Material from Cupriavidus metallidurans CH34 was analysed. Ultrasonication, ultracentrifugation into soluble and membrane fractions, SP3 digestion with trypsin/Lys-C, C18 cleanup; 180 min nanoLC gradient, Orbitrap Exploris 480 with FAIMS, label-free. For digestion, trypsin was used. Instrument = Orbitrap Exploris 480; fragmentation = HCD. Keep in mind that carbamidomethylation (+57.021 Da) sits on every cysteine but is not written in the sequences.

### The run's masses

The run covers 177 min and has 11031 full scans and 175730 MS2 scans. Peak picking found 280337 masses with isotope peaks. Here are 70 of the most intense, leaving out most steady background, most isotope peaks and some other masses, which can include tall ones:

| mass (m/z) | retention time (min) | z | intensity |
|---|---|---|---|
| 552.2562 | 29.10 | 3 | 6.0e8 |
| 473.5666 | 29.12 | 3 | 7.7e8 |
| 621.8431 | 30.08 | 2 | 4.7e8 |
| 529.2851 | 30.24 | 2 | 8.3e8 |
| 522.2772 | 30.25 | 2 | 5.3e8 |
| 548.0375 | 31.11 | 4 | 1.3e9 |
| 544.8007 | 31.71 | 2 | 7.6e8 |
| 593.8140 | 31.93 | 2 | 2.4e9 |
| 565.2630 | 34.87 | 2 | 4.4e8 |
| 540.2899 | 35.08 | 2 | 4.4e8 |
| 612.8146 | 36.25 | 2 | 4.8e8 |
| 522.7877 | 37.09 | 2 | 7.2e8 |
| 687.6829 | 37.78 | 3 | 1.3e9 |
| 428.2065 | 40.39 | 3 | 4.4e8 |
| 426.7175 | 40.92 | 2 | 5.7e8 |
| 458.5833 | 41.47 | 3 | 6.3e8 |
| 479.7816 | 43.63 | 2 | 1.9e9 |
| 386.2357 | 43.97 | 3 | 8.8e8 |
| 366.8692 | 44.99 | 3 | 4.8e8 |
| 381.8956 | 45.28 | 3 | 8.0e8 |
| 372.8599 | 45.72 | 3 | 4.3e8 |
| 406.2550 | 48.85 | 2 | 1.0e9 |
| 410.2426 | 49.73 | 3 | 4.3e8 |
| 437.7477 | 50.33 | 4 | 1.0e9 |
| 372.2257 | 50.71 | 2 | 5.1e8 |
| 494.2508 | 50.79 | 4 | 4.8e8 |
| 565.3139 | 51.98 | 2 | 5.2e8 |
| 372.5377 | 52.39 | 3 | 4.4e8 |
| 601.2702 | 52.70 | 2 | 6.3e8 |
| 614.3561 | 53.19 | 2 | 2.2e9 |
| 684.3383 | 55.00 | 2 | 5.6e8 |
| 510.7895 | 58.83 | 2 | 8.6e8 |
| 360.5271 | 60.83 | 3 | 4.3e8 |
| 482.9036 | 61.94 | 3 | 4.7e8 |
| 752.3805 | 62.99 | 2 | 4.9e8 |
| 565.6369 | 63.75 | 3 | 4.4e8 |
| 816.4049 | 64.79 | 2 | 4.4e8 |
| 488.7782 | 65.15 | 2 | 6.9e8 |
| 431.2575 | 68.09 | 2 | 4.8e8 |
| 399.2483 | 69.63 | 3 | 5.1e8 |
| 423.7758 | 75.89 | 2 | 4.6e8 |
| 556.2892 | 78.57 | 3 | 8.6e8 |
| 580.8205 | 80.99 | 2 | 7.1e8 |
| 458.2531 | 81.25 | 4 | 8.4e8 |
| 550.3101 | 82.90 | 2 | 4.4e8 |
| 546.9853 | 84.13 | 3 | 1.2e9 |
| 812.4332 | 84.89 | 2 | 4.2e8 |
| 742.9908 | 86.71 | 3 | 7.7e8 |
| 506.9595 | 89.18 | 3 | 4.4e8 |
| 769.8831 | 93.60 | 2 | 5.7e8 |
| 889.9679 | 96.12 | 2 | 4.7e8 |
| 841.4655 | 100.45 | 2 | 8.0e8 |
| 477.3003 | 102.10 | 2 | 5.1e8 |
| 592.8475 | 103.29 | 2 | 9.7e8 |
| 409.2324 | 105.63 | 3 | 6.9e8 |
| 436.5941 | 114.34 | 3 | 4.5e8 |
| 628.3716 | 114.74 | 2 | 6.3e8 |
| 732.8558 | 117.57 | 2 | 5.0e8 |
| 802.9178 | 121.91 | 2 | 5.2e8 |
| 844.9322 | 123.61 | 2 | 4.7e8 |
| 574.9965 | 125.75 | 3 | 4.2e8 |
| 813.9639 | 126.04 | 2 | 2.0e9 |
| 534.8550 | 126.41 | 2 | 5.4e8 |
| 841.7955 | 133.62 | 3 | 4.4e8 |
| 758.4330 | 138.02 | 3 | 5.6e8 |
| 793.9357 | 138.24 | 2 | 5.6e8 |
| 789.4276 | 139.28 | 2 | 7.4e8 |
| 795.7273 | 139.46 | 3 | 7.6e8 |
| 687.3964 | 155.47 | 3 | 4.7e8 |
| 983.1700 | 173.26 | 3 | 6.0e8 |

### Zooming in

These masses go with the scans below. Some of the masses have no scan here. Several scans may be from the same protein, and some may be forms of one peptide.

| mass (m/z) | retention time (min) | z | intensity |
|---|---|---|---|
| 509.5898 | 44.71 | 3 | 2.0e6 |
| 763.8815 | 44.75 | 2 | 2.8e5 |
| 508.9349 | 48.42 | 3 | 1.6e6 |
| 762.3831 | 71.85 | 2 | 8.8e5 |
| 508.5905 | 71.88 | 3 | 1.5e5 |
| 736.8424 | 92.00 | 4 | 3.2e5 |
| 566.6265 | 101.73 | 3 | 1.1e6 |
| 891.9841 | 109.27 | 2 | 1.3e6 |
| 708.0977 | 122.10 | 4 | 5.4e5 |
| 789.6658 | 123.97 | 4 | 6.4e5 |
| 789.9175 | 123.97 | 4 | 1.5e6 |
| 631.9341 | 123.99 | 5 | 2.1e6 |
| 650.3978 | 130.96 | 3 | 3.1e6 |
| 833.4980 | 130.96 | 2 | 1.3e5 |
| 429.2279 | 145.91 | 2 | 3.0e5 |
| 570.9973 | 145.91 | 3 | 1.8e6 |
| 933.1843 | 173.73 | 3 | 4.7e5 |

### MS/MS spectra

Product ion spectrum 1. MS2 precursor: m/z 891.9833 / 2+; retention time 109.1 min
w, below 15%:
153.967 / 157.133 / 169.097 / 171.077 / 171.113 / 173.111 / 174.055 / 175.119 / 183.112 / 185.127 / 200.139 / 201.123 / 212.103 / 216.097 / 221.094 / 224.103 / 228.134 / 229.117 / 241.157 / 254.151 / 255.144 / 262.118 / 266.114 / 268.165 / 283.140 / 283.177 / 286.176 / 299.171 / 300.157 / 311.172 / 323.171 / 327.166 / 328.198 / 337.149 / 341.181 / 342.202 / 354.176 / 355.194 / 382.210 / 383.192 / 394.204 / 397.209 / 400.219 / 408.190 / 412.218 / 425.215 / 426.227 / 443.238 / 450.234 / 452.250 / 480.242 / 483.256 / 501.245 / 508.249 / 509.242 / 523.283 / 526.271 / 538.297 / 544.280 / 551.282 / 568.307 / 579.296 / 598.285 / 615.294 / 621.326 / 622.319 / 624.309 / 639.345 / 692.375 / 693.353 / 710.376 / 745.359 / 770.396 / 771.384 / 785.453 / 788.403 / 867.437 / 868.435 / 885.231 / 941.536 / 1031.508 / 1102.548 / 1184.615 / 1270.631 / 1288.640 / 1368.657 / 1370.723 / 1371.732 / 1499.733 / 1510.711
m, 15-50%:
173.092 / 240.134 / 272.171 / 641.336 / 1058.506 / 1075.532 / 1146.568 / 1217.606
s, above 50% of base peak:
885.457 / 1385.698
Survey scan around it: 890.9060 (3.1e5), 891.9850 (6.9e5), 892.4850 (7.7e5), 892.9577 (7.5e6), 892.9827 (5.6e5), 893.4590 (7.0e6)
Top candidate: VELASVDQGVITAIDPR [90%]
Protein: Small ribosomal subunit biogenesis GTPase RsgA (rsgA, Q1LK73)
Marked peaks:
- y(1), 175.119
- a(2), 201.123
- b(2), 229.117
- y(2)-NH3, 255.144
- y(2), 272.171
- b(3), 342.202
- y(4)-NH3, 483.256
- y(7), 785.453
- y(9), 941.536
- y(11), 1184.615
- y(13), 1370.723
- y(13) 13C, 1371.732

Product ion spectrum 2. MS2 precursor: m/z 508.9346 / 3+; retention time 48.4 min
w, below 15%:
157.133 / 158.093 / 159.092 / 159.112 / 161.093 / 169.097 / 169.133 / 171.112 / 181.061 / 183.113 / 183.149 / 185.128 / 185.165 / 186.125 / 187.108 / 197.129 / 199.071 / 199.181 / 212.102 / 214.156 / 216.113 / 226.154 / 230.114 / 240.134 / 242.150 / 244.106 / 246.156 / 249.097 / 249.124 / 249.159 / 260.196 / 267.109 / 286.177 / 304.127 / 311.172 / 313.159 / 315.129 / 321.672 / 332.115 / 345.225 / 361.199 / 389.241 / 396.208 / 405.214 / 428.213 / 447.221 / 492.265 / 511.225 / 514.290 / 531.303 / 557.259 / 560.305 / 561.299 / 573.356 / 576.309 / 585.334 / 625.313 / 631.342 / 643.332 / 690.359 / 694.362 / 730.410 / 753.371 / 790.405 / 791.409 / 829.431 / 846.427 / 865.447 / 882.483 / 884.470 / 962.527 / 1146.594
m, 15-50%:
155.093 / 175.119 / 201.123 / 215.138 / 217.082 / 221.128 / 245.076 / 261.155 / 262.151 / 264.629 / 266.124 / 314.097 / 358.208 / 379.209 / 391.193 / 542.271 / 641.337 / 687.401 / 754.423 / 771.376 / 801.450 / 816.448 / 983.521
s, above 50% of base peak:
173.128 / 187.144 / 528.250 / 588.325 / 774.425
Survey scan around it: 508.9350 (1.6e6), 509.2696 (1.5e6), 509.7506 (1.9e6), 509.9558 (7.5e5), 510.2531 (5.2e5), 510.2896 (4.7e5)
Top candidate: HQLYTQLLHESR [99%]
Protein: Small ribosomal subunit biogenesis GTPase RsgA (rsgA, Q1LK73)
Marked peaks:
- y(1)-NH3, 158.093
- y(1), 175.119
- b(2)-NH3, 249.097
- y(2), 262.151
- y(4)++, 264.629
- b(2), 266.124
- b(5)-H2O++, 313.159
- b(3)-H2O, 361.199
- b(3), 379.209
- y(3), 391.193
- int QLY, 405.214
- y(8)++, 492.265
- y(4)-NH3, 511.225
- y(4), 528.250
- b(4), 542.271
- b(5)-H2O, 625.313
- y(5), 641.337
- b(5), 643.332
- y(11)++, 694.362
- b(6)-H2O, 753.371
- y(6), 754.423
- b(6), 771.376
- y(7)-NH3, 865.447
- y(7), 882.483
- b(7), 884.470
- y(8), 983.521
- y(9), 1146.594

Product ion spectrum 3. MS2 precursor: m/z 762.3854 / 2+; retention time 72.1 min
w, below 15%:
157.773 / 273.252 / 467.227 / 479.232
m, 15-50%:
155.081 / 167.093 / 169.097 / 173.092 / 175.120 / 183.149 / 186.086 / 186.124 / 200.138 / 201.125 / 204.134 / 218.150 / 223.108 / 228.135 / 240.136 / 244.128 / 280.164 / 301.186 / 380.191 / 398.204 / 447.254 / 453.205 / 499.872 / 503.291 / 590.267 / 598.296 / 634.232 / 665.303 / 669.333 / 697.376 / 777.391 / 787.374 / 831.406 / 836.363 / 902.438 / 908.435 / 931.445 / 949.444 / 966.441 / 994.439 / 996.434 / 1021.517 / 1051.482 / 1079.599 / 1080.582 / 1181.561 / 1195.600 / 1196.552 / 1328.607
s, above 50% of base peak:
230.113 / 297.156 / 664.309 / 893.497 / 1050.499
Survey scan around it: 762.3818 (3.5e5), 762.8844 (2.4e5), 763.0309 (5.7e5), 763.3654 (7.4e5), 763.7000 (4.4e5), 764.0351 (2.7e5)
Top candidate: TAGVSSIMIGQSGMGK [90%]
Protein: Small ribosomal subunit biogenesis GTPase RsgA (rsgA, Q1LK73)
Marked peaks:
- b(2)-H2O, 155.081
- b(2), 173.092
- y(2)-H2O, 186.124
- y(2), 204.134
- int AGV, 228.135
- b(3), 230.113
- int GVS, 244.128
- y(8)-H2O++, 380.191
- b(5)-H2O, 398.204
- y(5), 479.232
- y(6)-NH3, 590.267
- y(12)++, 598.296
- y(7), 664.309
- y(8), 777.391
- y(9), 908.435
- y(10), 1021.517

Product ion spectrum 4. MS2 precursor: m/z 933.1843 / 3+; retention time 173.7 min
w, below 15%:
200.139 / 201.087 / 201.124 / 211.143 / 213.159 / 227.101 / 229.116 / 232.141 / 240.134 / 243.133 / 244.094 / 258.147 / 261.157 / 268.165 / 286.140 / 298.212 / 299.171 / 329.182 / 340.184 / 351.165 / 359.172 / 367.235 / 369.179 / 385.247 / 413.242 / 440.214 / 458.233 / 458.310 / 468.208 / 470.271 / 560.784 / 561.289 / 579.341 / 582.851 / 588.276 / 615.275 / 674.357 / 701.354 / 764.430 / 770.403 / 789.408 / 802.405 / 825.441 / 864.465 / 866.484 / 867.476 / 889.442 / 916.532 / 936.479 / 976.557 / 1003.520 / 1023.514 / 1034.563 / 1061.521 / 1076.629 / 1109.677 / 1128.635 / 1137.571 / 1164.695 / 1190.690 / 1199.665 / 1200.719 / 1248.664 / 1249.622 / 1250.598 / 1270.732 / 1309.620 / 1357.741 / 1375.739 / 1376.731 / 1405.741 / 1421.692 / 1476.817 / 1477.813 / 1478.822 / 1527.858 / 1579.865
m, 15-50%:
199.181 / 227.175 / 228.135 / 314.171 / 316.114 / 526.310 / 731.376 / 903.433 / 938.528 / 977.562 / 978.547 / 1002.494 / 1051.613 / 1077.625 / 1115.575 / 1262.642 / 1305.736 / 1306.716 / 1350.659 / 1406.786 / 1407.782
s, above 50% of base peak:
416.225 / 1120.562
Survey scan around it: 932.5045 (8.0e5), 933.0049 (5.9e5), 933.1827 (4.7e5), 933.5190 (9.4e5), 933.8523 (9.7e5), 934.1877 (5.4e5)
Top candidate: LLAANIDQVIIVLATEPSFSEDLLGR [99%]
Protein: Small ribosomal subunit biogenesis GTPase RsgA (rsgA, Q1LK73)
Marked peaks:
- a(2), 199.181
- b(2), 227.175
- y(2), 232.141
- b(3), 298.212
- int ANI, 299.171
- int VLAT, 385.247
- y(4), 458.310
- y(10)++, 560.784
- y(10)++ 13C, 561.289
- b(6)-NH3, 579.341
- y(7), 789.408
- y(8), 936.479
- b(9), 938.528
- y(9), 1023.514
- b(10), 1051.613
- y(10), 1120.562
- b(11), 1164.695
- y(11), 1249.622
- y(12), 1350.659
- y(13), 1421.692

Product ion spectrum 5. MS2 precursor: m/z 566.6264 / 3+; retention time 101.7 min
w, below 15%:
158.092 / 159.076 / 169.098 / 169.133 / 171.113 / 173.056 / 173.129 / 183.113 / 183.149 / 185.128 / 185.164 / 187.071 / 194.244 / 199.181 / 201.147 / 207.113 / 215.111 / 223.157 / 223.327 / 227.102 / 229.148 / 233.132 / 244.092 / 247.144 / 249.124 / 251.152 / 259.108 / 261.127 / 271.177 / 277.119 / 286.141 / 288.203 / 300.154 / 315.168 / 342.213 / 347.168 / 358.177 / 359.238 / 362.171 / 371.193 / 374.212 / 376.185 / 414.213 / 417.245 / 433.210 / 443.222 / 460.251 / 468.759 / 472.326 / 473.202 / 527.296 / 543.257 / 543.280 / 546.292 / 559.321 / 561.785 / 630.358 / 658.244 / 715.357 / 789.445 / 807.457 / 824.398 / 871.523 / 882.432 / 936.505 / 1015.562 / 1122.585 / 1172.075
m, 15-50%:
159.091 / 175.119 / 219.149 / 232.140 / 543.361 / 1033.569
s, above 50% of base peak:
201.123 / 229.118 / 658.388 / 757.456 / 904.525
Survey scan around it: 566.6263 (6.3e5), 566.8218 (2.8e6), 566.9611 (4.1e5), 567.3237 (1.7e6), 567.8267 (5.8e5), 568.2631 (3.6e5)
Top candidate: LYHLPEEWAVIDGR [90%]
Protein: Small ribosomal subunit biogenesis GTPase RsgA (rsgA, Q1LK73)
Marked peaks:
- y(1)-NH3, 158.092
- imm W, 159.091
- y(1), 175.119
- y(2)-NH3, 215.111
- y(2), 232.140
- y(3), 347.168
- b(3), 414.213
- y(4)-NH3, 443.222
- y(4), 460.251
- b(4), 527.296
- y(5), 559.321
- y(6), 630.358
- b(7), 882.432

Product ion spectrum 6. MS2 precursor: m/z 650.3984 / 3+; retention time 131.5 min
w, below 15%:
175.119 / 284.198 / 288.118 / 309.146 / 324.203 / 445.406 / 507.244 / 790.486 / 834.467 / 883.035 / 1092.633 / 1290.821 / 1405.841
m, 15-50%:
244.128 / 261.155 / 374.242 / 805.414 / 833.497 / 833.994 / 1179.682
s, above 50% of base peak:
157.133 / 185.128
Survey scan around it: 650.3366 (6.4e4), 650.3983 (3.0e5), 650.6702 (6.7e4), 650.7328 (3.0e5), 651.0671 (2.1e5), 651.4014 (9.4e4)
Top candidate: ALVSAEALEIRPLVILNK [60%]
Protein: Small ribosomal subunit biogenesis GTPase RsgA (rsgA, Q1LK73), if the peptide is right
Marked peaks:
- a(2), 157.133
- b(2), 185.128
- y(2)-NH3, 244.128
- y(2), 261.155
- b(3), 284.198
- int SAE, 288.118
- y(3), 374.242
- y(15)++, 833.497
- y(15)++ 13C, 833.994
- y(16)++, 883.035
- y(11)-NH3, 1290.821

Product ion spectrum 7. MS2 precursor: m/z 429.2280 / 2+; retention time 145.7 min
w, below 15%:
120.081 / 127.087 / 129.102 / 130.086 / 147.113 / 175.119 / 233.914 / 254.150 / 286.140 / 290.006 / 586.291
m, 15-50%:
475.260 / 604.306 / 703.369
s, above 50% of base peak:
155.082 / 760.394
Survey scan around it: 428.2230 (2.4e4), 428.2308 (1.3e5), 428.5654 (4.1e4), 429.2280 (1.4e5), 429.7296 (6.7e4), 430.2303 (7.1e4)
Top candidate: PGVEAQTR [99%]
Protein: Small ribosomal subunit biogenesis GTPase RsgA (rsgA, Q1LK73)
Marked peaks:
- a(2), 127.087
- b(2), 155.082
- y(1), 175.119
- b(3), 254.150
- int GVE, 286.140
- y(4), 475.260
- y(5)-H2O, 586.291
- y(5), 604.306
- y(6), 703.369
- y(7), 760.394

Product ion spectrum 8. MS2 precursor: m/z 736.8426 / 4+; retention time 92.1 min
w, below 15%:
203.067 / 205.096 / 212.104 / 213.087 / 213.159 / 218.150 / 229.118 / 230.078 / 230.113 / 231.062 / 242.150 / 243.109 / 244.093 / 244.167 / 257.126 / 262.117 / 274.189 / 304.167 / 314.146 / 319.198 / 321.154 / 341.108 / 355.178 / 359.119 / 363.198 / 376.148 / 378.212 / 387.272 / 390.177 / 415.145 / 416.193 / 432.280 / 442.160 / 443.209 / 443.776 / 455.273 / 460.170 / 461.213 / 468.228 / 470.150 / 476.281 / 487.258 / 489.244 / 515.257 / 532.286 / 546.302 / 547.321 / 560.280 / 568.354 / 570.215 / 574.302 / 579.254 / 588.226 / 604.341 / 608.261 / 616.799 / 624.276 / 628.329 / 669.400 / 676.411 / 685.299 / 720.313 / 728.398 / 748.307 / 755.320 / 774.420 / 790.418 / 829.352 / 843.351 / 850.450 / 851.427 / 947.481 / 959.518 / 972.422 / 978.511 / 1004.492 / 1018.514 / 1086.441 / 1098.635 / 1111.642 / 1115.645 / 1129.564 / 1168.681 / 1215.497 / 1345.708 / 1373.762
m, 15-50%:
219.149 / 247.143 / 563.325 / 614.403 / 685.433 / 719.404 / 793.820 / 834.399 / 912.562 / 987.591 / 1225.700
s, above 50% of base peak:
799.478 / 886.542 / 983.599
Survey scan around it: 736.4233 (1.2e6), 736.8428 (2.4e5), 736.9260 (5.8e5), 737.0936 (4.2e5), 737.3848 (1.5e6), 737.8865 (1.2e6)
Top candidate: FYNCHHINEPGCGVLQAIDDGAISTR [90%]
Protein: Small ribosomal subunit biogenesis GTPase RsgA (rsgA, Q1LK73)
Marked peaks:
- y(3), 363.198
- y(4), 476.281
- y(5), 547.321
- y(6), 604.341
- b(9)++, 608.261
- b(11)++, 685.299
- b(13)++, 793.820
- y(8), 834.399
- b(14)++, 843.351
- y(9), 947.481
- b(7), 972.422
- y(10), 1018.514
- b(8), 1086.441
- y(11)-NH3, 1129.564
- b(9), 1215.497
Looks chimeric with: VFGGQAINAGGIIVR [z=2] - b(2) 247.143, y(2) 274.189, b(3) 304.167, y(3) 387.272, b(5) 489.244, b(6) 560.280, y(6) 614.403, y(7) 685.433, y(8) 799.478, y(9) 912.562, y(10) 983.599, y(12) 1168.681, y(13) 1225.700

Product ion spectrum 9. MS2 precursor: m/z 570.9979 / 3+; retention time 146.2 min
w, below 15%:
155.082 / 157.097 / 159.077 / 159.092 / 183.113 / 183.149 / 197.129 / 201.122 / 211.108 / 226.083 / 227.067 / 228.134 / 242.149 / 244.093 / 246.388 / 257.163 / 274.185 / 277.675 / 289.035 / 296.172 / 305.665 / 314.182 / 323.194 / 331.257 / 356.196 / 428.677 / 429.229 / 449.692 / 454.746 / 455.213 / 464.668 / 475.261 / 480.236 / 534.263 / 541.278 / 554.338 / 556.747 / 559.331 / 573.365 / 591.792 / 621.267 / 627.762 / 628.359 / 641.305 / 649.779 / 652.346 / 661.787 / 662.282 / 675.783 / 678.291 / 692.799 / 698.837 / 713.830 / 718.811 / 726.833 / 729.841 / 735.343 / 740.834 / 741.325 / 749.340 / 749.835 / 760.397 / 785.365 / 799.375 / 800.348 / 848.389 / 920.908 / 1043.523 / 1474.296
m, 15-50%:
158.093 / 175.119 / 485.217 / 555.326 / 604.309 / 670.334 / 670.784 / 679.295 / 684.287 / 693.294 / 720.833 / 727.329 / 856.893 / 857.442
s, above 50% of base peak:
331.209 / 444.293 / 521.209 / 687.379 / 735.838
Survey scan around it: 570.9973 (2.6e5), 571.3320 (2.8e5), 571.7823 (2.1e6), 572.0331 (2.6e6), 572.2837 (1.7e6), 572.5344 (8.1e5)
Top candidate: SSLLNLLIPGVEAQTR [45%]
Protein: Small ribosomal subunit biogenesis GTPase RsgA (rsgA, Q1LK73), if the peptide is right
Marked peaks:
- y(1)-NH3, 158.093
- y(1), 175.119
- y(8)++, 429.229
- y(4), 475.261
- y(5), 604.309
- b(6), 628.359
- y(7), 760.397
- y(8), 857.442

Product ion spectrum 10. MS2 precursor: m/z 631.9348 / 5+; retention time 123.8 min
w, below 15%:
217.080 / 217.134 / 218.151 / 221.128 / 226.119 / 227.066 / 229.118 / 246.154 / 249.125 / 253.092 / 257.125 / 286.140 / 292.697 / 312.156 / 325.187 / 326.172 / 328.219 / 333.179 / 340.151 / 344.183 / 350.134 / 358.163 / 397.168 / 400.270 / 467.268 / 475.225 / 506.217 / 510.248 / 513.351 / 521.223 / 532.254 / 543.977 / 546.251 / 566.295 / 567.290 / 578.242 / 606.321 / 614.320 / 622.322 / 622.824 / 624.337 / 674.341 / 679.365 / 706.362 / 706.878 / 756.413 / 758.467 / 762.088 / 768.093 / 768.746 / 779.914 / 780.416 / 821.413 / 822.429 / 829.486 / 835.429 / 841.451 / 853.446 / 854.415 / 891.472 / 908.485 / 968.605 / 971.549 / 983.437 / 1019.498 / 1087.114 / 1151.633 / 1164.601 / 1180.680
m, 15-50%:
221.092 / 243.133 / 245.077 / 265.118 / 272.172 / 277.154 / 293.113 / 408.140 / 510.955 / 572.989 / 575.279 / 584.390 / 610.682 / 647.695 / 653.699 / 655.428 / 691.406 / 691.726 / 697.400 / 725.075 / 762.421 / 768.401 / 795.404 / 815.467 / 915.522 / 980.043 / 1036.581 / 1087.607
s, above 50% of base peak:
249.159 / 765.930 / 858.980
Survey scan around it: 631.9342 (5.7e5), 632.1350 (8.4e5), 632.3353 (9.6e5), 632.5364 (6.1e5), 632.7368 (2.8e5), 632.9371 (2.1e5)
Top candidate: LYEDLGYETLELSVHGRPDEALAALKPR [99%]
Protein: Small ribosomal subunit biogenesis GTPase RsgA (rsgA, Q1LK73)
Marked peaks:
- int ED-CO, 217.080
- int GY, 221.092
- int ED-H2O, 227.066
- int DL, 229.118
- int LE, 243.133
- int ED, 245.077
- a(2), 249.159
- int YE-CO, 265.118
- y(2), 272.172
- b(2), 277.154
- int DLG, 286.140
- y(5)++, 292.697
- int YE, 293.113
- int ETL-H2O, 326.172
- y(6)++, 328.219
- int EDL-H2O, 340.151
- int ETL, 344.183
- int GYE, 350.134
- int EDL, 358.163
- y(3), 400.270
- int YED, 408.140
- y(14)+++, 510.955
- y(4), 513.351
- b(4), 521.223
- y(15)+++, 543.977
- y(16)+++, 572.989
- y(5), 584.390
- y(17)+++, 610.682
- y(18)+++, 653.699
- y(6), 655.428
- y(13)++, 697.400
- y(20)+++, 725.075
- y(14)++, 765.930
- y(21)+++, 768.093
- y(15)++, 815.467
- y(23)+++, 841.451
- y(16)++, 858.980
- y(17)++, 915.522
- y(9), 968.605
- y(18)++, 980.043
- b(8), 983.437
- y(19)++, 1036.581
- y(20)++, 1087.114
- y(20)++ 13C, 1087.607
- y(21)++, 1151.633
- y(11), 1180.680

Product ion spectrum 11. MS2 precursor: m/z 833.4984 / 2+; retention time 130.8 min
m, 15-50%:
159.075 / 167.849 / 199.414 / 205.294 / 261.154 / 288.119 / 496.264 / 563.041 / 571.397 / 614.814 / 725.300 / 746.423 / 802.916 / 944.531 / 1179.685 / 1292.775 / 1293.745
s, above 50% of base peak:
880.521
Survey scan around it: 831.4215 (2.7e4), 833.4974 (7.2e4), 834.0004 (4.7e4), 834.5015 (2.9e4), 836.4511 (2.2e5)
Top candidate: SAEALEIRPLVILNK [85%]
Protein: Small ribosomal subunit biogenesis GTPase RsgA (rsgA, Q1LK73)
Marked peaks:
- b(2), 159.075
- y(2), 261.154
- b(3), 288.119
- b(11), 1179.685
- b(12), 1292.775

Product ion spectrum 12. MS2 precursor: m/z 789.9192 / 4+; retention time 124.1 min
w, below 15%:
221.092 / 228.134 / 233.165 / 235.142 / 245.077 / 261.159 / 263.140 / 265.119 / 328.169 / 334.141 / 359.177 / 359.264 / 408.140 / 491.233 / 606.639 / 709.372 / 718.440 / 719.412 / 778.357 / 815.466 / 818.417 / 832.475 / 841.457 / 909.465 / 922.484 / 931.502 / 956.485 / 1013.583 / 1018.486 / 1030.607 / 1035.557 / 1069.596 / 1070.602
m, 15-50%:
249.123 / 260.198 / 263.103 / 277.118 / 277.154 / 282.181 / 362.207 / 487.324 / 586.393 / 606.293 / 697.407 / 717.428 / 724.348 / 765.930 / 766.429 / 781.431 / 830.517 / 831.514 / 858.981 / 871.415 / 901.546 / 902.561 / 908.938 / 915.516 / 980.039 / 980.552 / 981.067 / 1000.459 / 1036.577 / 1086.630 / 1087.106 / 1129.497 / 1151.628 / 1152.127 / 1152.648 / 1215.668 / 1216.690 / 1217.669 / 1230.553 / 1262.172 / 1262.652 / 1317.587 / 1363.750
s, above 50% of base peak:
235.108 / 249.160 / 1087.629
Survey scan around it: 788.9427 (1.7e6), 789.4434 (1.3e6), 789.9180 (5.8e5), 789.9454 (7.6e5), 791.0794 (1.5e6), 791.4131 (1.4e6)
Top candidate: LYEDLGYETLELSVHGRPDEALAALKPR selected as M+1 [90%]
Protein: Small ribosomal subunit biogenesis GTPase RsgA (rsgA, Q1LK73)
Marked peaks:
- a(2), 249.160
- b(2), 277.154
- y(13)++, 697.407
- y(14)++, 765.930
- y(14)++ 13C, 766.429
- y(15)++, 815.466
- y(23)+++, 841.457
- y(16)++, 858.981
- y(17)++, 915.516
- y(18)++, 980.039
- y(19)++, 1036.577
- y(20)++, 1087.106
- y(21)++, 1151.628
- y(21)++ 13C, 1152.127

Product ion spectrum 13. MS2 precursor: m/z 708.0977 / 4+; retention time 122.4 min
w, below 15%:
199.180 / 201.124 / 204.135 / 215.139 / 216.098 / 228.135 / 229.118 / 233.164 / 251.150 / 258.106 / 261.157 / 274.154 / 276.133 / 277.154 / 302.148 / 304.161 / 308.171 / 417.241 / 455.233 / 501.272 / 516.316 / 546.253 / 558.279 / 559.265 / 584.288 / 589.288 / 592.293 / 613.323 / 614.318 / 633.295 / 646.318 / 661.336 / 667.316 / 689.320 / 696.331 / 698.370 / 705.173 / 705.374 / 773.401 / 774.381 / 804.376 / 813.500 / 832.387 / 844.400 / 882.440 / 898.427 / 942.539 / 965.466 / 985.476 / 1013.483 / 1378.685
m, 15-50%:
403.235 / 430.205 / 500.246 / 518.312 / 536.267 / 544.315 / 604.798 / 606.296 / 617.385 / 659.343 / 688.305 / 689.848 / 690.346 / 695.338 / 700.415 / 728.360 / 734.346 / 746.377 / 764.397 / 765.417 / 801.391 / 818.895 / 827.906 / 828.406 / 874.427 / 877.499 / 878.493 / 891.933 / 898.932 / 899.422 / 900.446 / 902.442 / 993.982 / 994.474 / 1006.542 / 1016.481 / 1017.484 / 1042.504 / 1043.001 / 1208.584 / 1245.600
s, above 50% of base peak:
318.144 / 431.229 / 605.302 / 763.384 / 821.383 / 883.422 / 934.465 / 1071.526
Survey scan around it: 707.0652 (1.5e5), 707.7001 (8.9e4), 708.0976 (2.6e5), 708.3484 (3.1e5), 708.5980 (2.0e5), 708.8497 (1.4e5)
Top candidate: PGYLIDSPGFQEFGLHHLSEGMLER [99%]
Protein: Small ribosomal subunit biogenesis GTPase RsgA (rsgA, Q1LK73)
Marked peaks:
- int LS, 201.124
- int ID, 229.118
- int LH, 251.150
- int QE, 258.106
- int FQ, 276.133
- int YL, 277.154
- int PGF, 302.148
- y(2), 304.161
- int GLH, 308.171
- b(3), 318.144
- a(4), 403.235
- y(3), 417.241
- int PGFQ, 430.205
- b(4), 431.229
- a(5), 516.316
- y(9)++, 536.267
- b(5), 544.315
- y(10)++, 604.798
- y(5), 605.302
- b(6), 659.343
- y(11)++, 661.336
- y(12)++, 689.848
- y(12)++ 13C, 690.346
- y(18)+++, 695.338
- b(7)-H2O, 728.360
- y(6), 734.346
- b(7), 746.377
- y(13)++, 763.384
- y(14)-H2O++, 818.895
- y(7), 821.383
- y(14)++, 827.906
- y(14)++ 13C, 828.406
- b(9)-H2O, 882.440
- y(15)-NH3++, 883.422
- y(15)++, 891.933
- b(9), 900.446
- y(8), 934.465
- y(16)++, 965.466
- y(17)++, 993.982
- y(18)++, 1042.504
- y(18)++ 13C, 1043.001
- y(9), 1071.526
- y(10), 1208.584
- y(12), 1378.685

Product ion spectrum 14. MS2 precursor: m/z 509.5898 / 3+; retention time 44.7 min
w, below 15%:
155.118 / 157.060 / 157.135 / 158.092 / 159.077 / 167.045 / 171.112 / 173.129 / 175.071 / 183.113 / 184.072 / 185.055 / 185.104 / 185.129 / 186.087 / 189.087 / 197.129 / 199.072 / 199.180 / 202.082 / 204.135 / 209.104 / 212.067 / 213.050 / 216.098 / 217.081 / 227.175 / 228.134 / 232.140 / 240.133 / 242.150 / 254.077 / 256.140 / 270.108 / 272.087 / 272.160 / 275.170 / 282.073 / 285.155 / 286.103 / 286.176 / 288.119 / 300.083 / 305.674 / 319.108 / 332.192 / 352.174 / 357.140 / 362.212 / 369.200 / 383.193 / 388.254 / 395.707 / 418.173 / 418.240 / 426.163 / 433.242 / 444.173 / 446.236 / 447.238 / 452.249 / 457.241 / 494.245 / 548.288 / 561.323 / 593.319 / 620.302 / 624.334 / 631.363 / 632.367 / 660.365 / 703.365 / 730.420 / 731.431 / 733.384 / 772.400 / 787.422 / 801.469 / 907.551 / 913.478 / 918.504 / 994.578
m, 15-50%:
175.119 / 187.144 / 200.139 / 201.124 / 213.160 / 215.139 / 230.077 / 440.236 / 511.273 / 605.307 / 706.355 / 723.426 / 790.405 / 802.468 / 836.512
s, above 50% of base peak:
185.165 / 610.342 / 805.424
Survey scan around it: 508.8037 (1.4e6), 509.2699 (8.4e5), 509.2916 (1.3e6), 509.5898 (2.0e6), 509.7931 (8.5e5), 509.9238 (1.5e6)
Top candidate: NDSSESALIVAAHGR [99%]
Protein: Small ribosomal subunit biogenesis GTPase RsgA (rsgA, Q1LK73)
Marked peaks:
- y(1)-NH3, 158.092
- y(1), 175.119
- y(3)++, 185.104
- a(2), 202.082
- b(2)-H2O, 212.067
- b(2)-NH3, 213.050
- b(2), 230.077
- y(2), 232.140
- int VAA, 242.150
- y(5)++, 256.140
- int ESA-H2O, 270.108
- int SAL, 272.160
- int ESA, 288.119
- b(3)-NH3, 300.083
- y(6)++, 305.674
- y(3)-NH3, 352.174
- y(7)++, 362.212
- y(3), 369.200
- y(4), 440.236
- y(5)-NH3, 494.245
- y(5), 511.273
- y(6)-NH3, 593.319
- y(6), 610.342
- y(7), 723.426
- y(8), 836.512
- y(9), 907.551
- y(10), 994.578
Looks chimeric with: VIVTGCLGAK [z=2] - b(2) 213.160, y(3) 275.170, y(4) 388.254, y(5) 548.288, y(6) 605.307, y(7) 706.355, y(8) 805.424, y(9) 918.504

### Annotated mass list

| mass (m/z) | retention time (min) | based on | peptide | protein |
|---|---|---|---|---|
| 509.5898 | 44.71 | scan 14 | NDSSESALIVAAHGR | rsgA |
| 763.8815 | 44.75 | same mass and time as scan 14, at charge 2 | NDSSESALIVAAHGR | rsgA |
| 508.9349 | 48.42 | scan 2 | HQLYTQLLHESR | rsgA |
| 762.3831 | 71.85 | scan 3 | TAGVSSIMIGQSGMGK | rsgA |
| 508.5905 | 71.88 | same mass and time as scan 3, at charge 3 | TAGVSSIMIGQSGMGK | rsgA |
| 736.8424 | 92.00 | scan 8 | FYNCHHINEPGCGVLQAIDDGAISTR | rsgA |
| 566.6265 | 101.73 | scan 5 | LYHLPEEWAVIDGR | rsgA |
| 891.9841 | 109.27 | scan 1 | VELASVDQGVITAIDPR | rsgA |
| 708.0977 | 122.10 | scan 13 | PGYLIDSPGFQEFGLHHLSEGMLER | rsgA |
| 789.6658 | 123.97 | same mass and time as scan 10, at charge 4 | LYEDLGYETLELSVHGRPDEALAALKPR | rsgA |
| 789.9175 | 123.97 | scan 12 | LYEDLGYETLELSVHGRPDEALAALKPR selected as M+1 | rsgA |
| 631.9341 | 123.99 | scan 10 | LYEDLGYETLELSVHGRPDEALAALKPR | rsgA |
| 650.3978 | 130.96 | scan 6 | ALVSAEALEIRPLVILNK (uncertain) | rsgA, if the peptide is right |
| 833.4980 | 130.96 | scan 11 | SAEALEIRPLVILNK | rsgA |
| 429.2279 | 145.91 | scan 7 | PGVEAQTR | rsgA |
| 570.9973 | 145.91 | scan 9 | SSLLNLLIPGVEAQTR (only a guess) | rsgA, if the peptide is right |
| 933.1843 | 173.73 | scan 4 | LLAANIDQVIIVLATEPSFSEDLLGR | rsgA |

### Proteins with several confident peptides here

- Scans 1, 2, 3, 4, 5, 7, 8, 10, 11, 12, 13 and 14: 11 peptides of Small ribosomal subunit biogenesis GTPase RsgA (rsgA, Q1LK73). These scans cover residues 17-31, 62-78, 92-117, 121-135, 151-194, 203-210, 228-266, 280-305 and 307-318 of its 323 residues. Scans 6 and 9 may belong here too.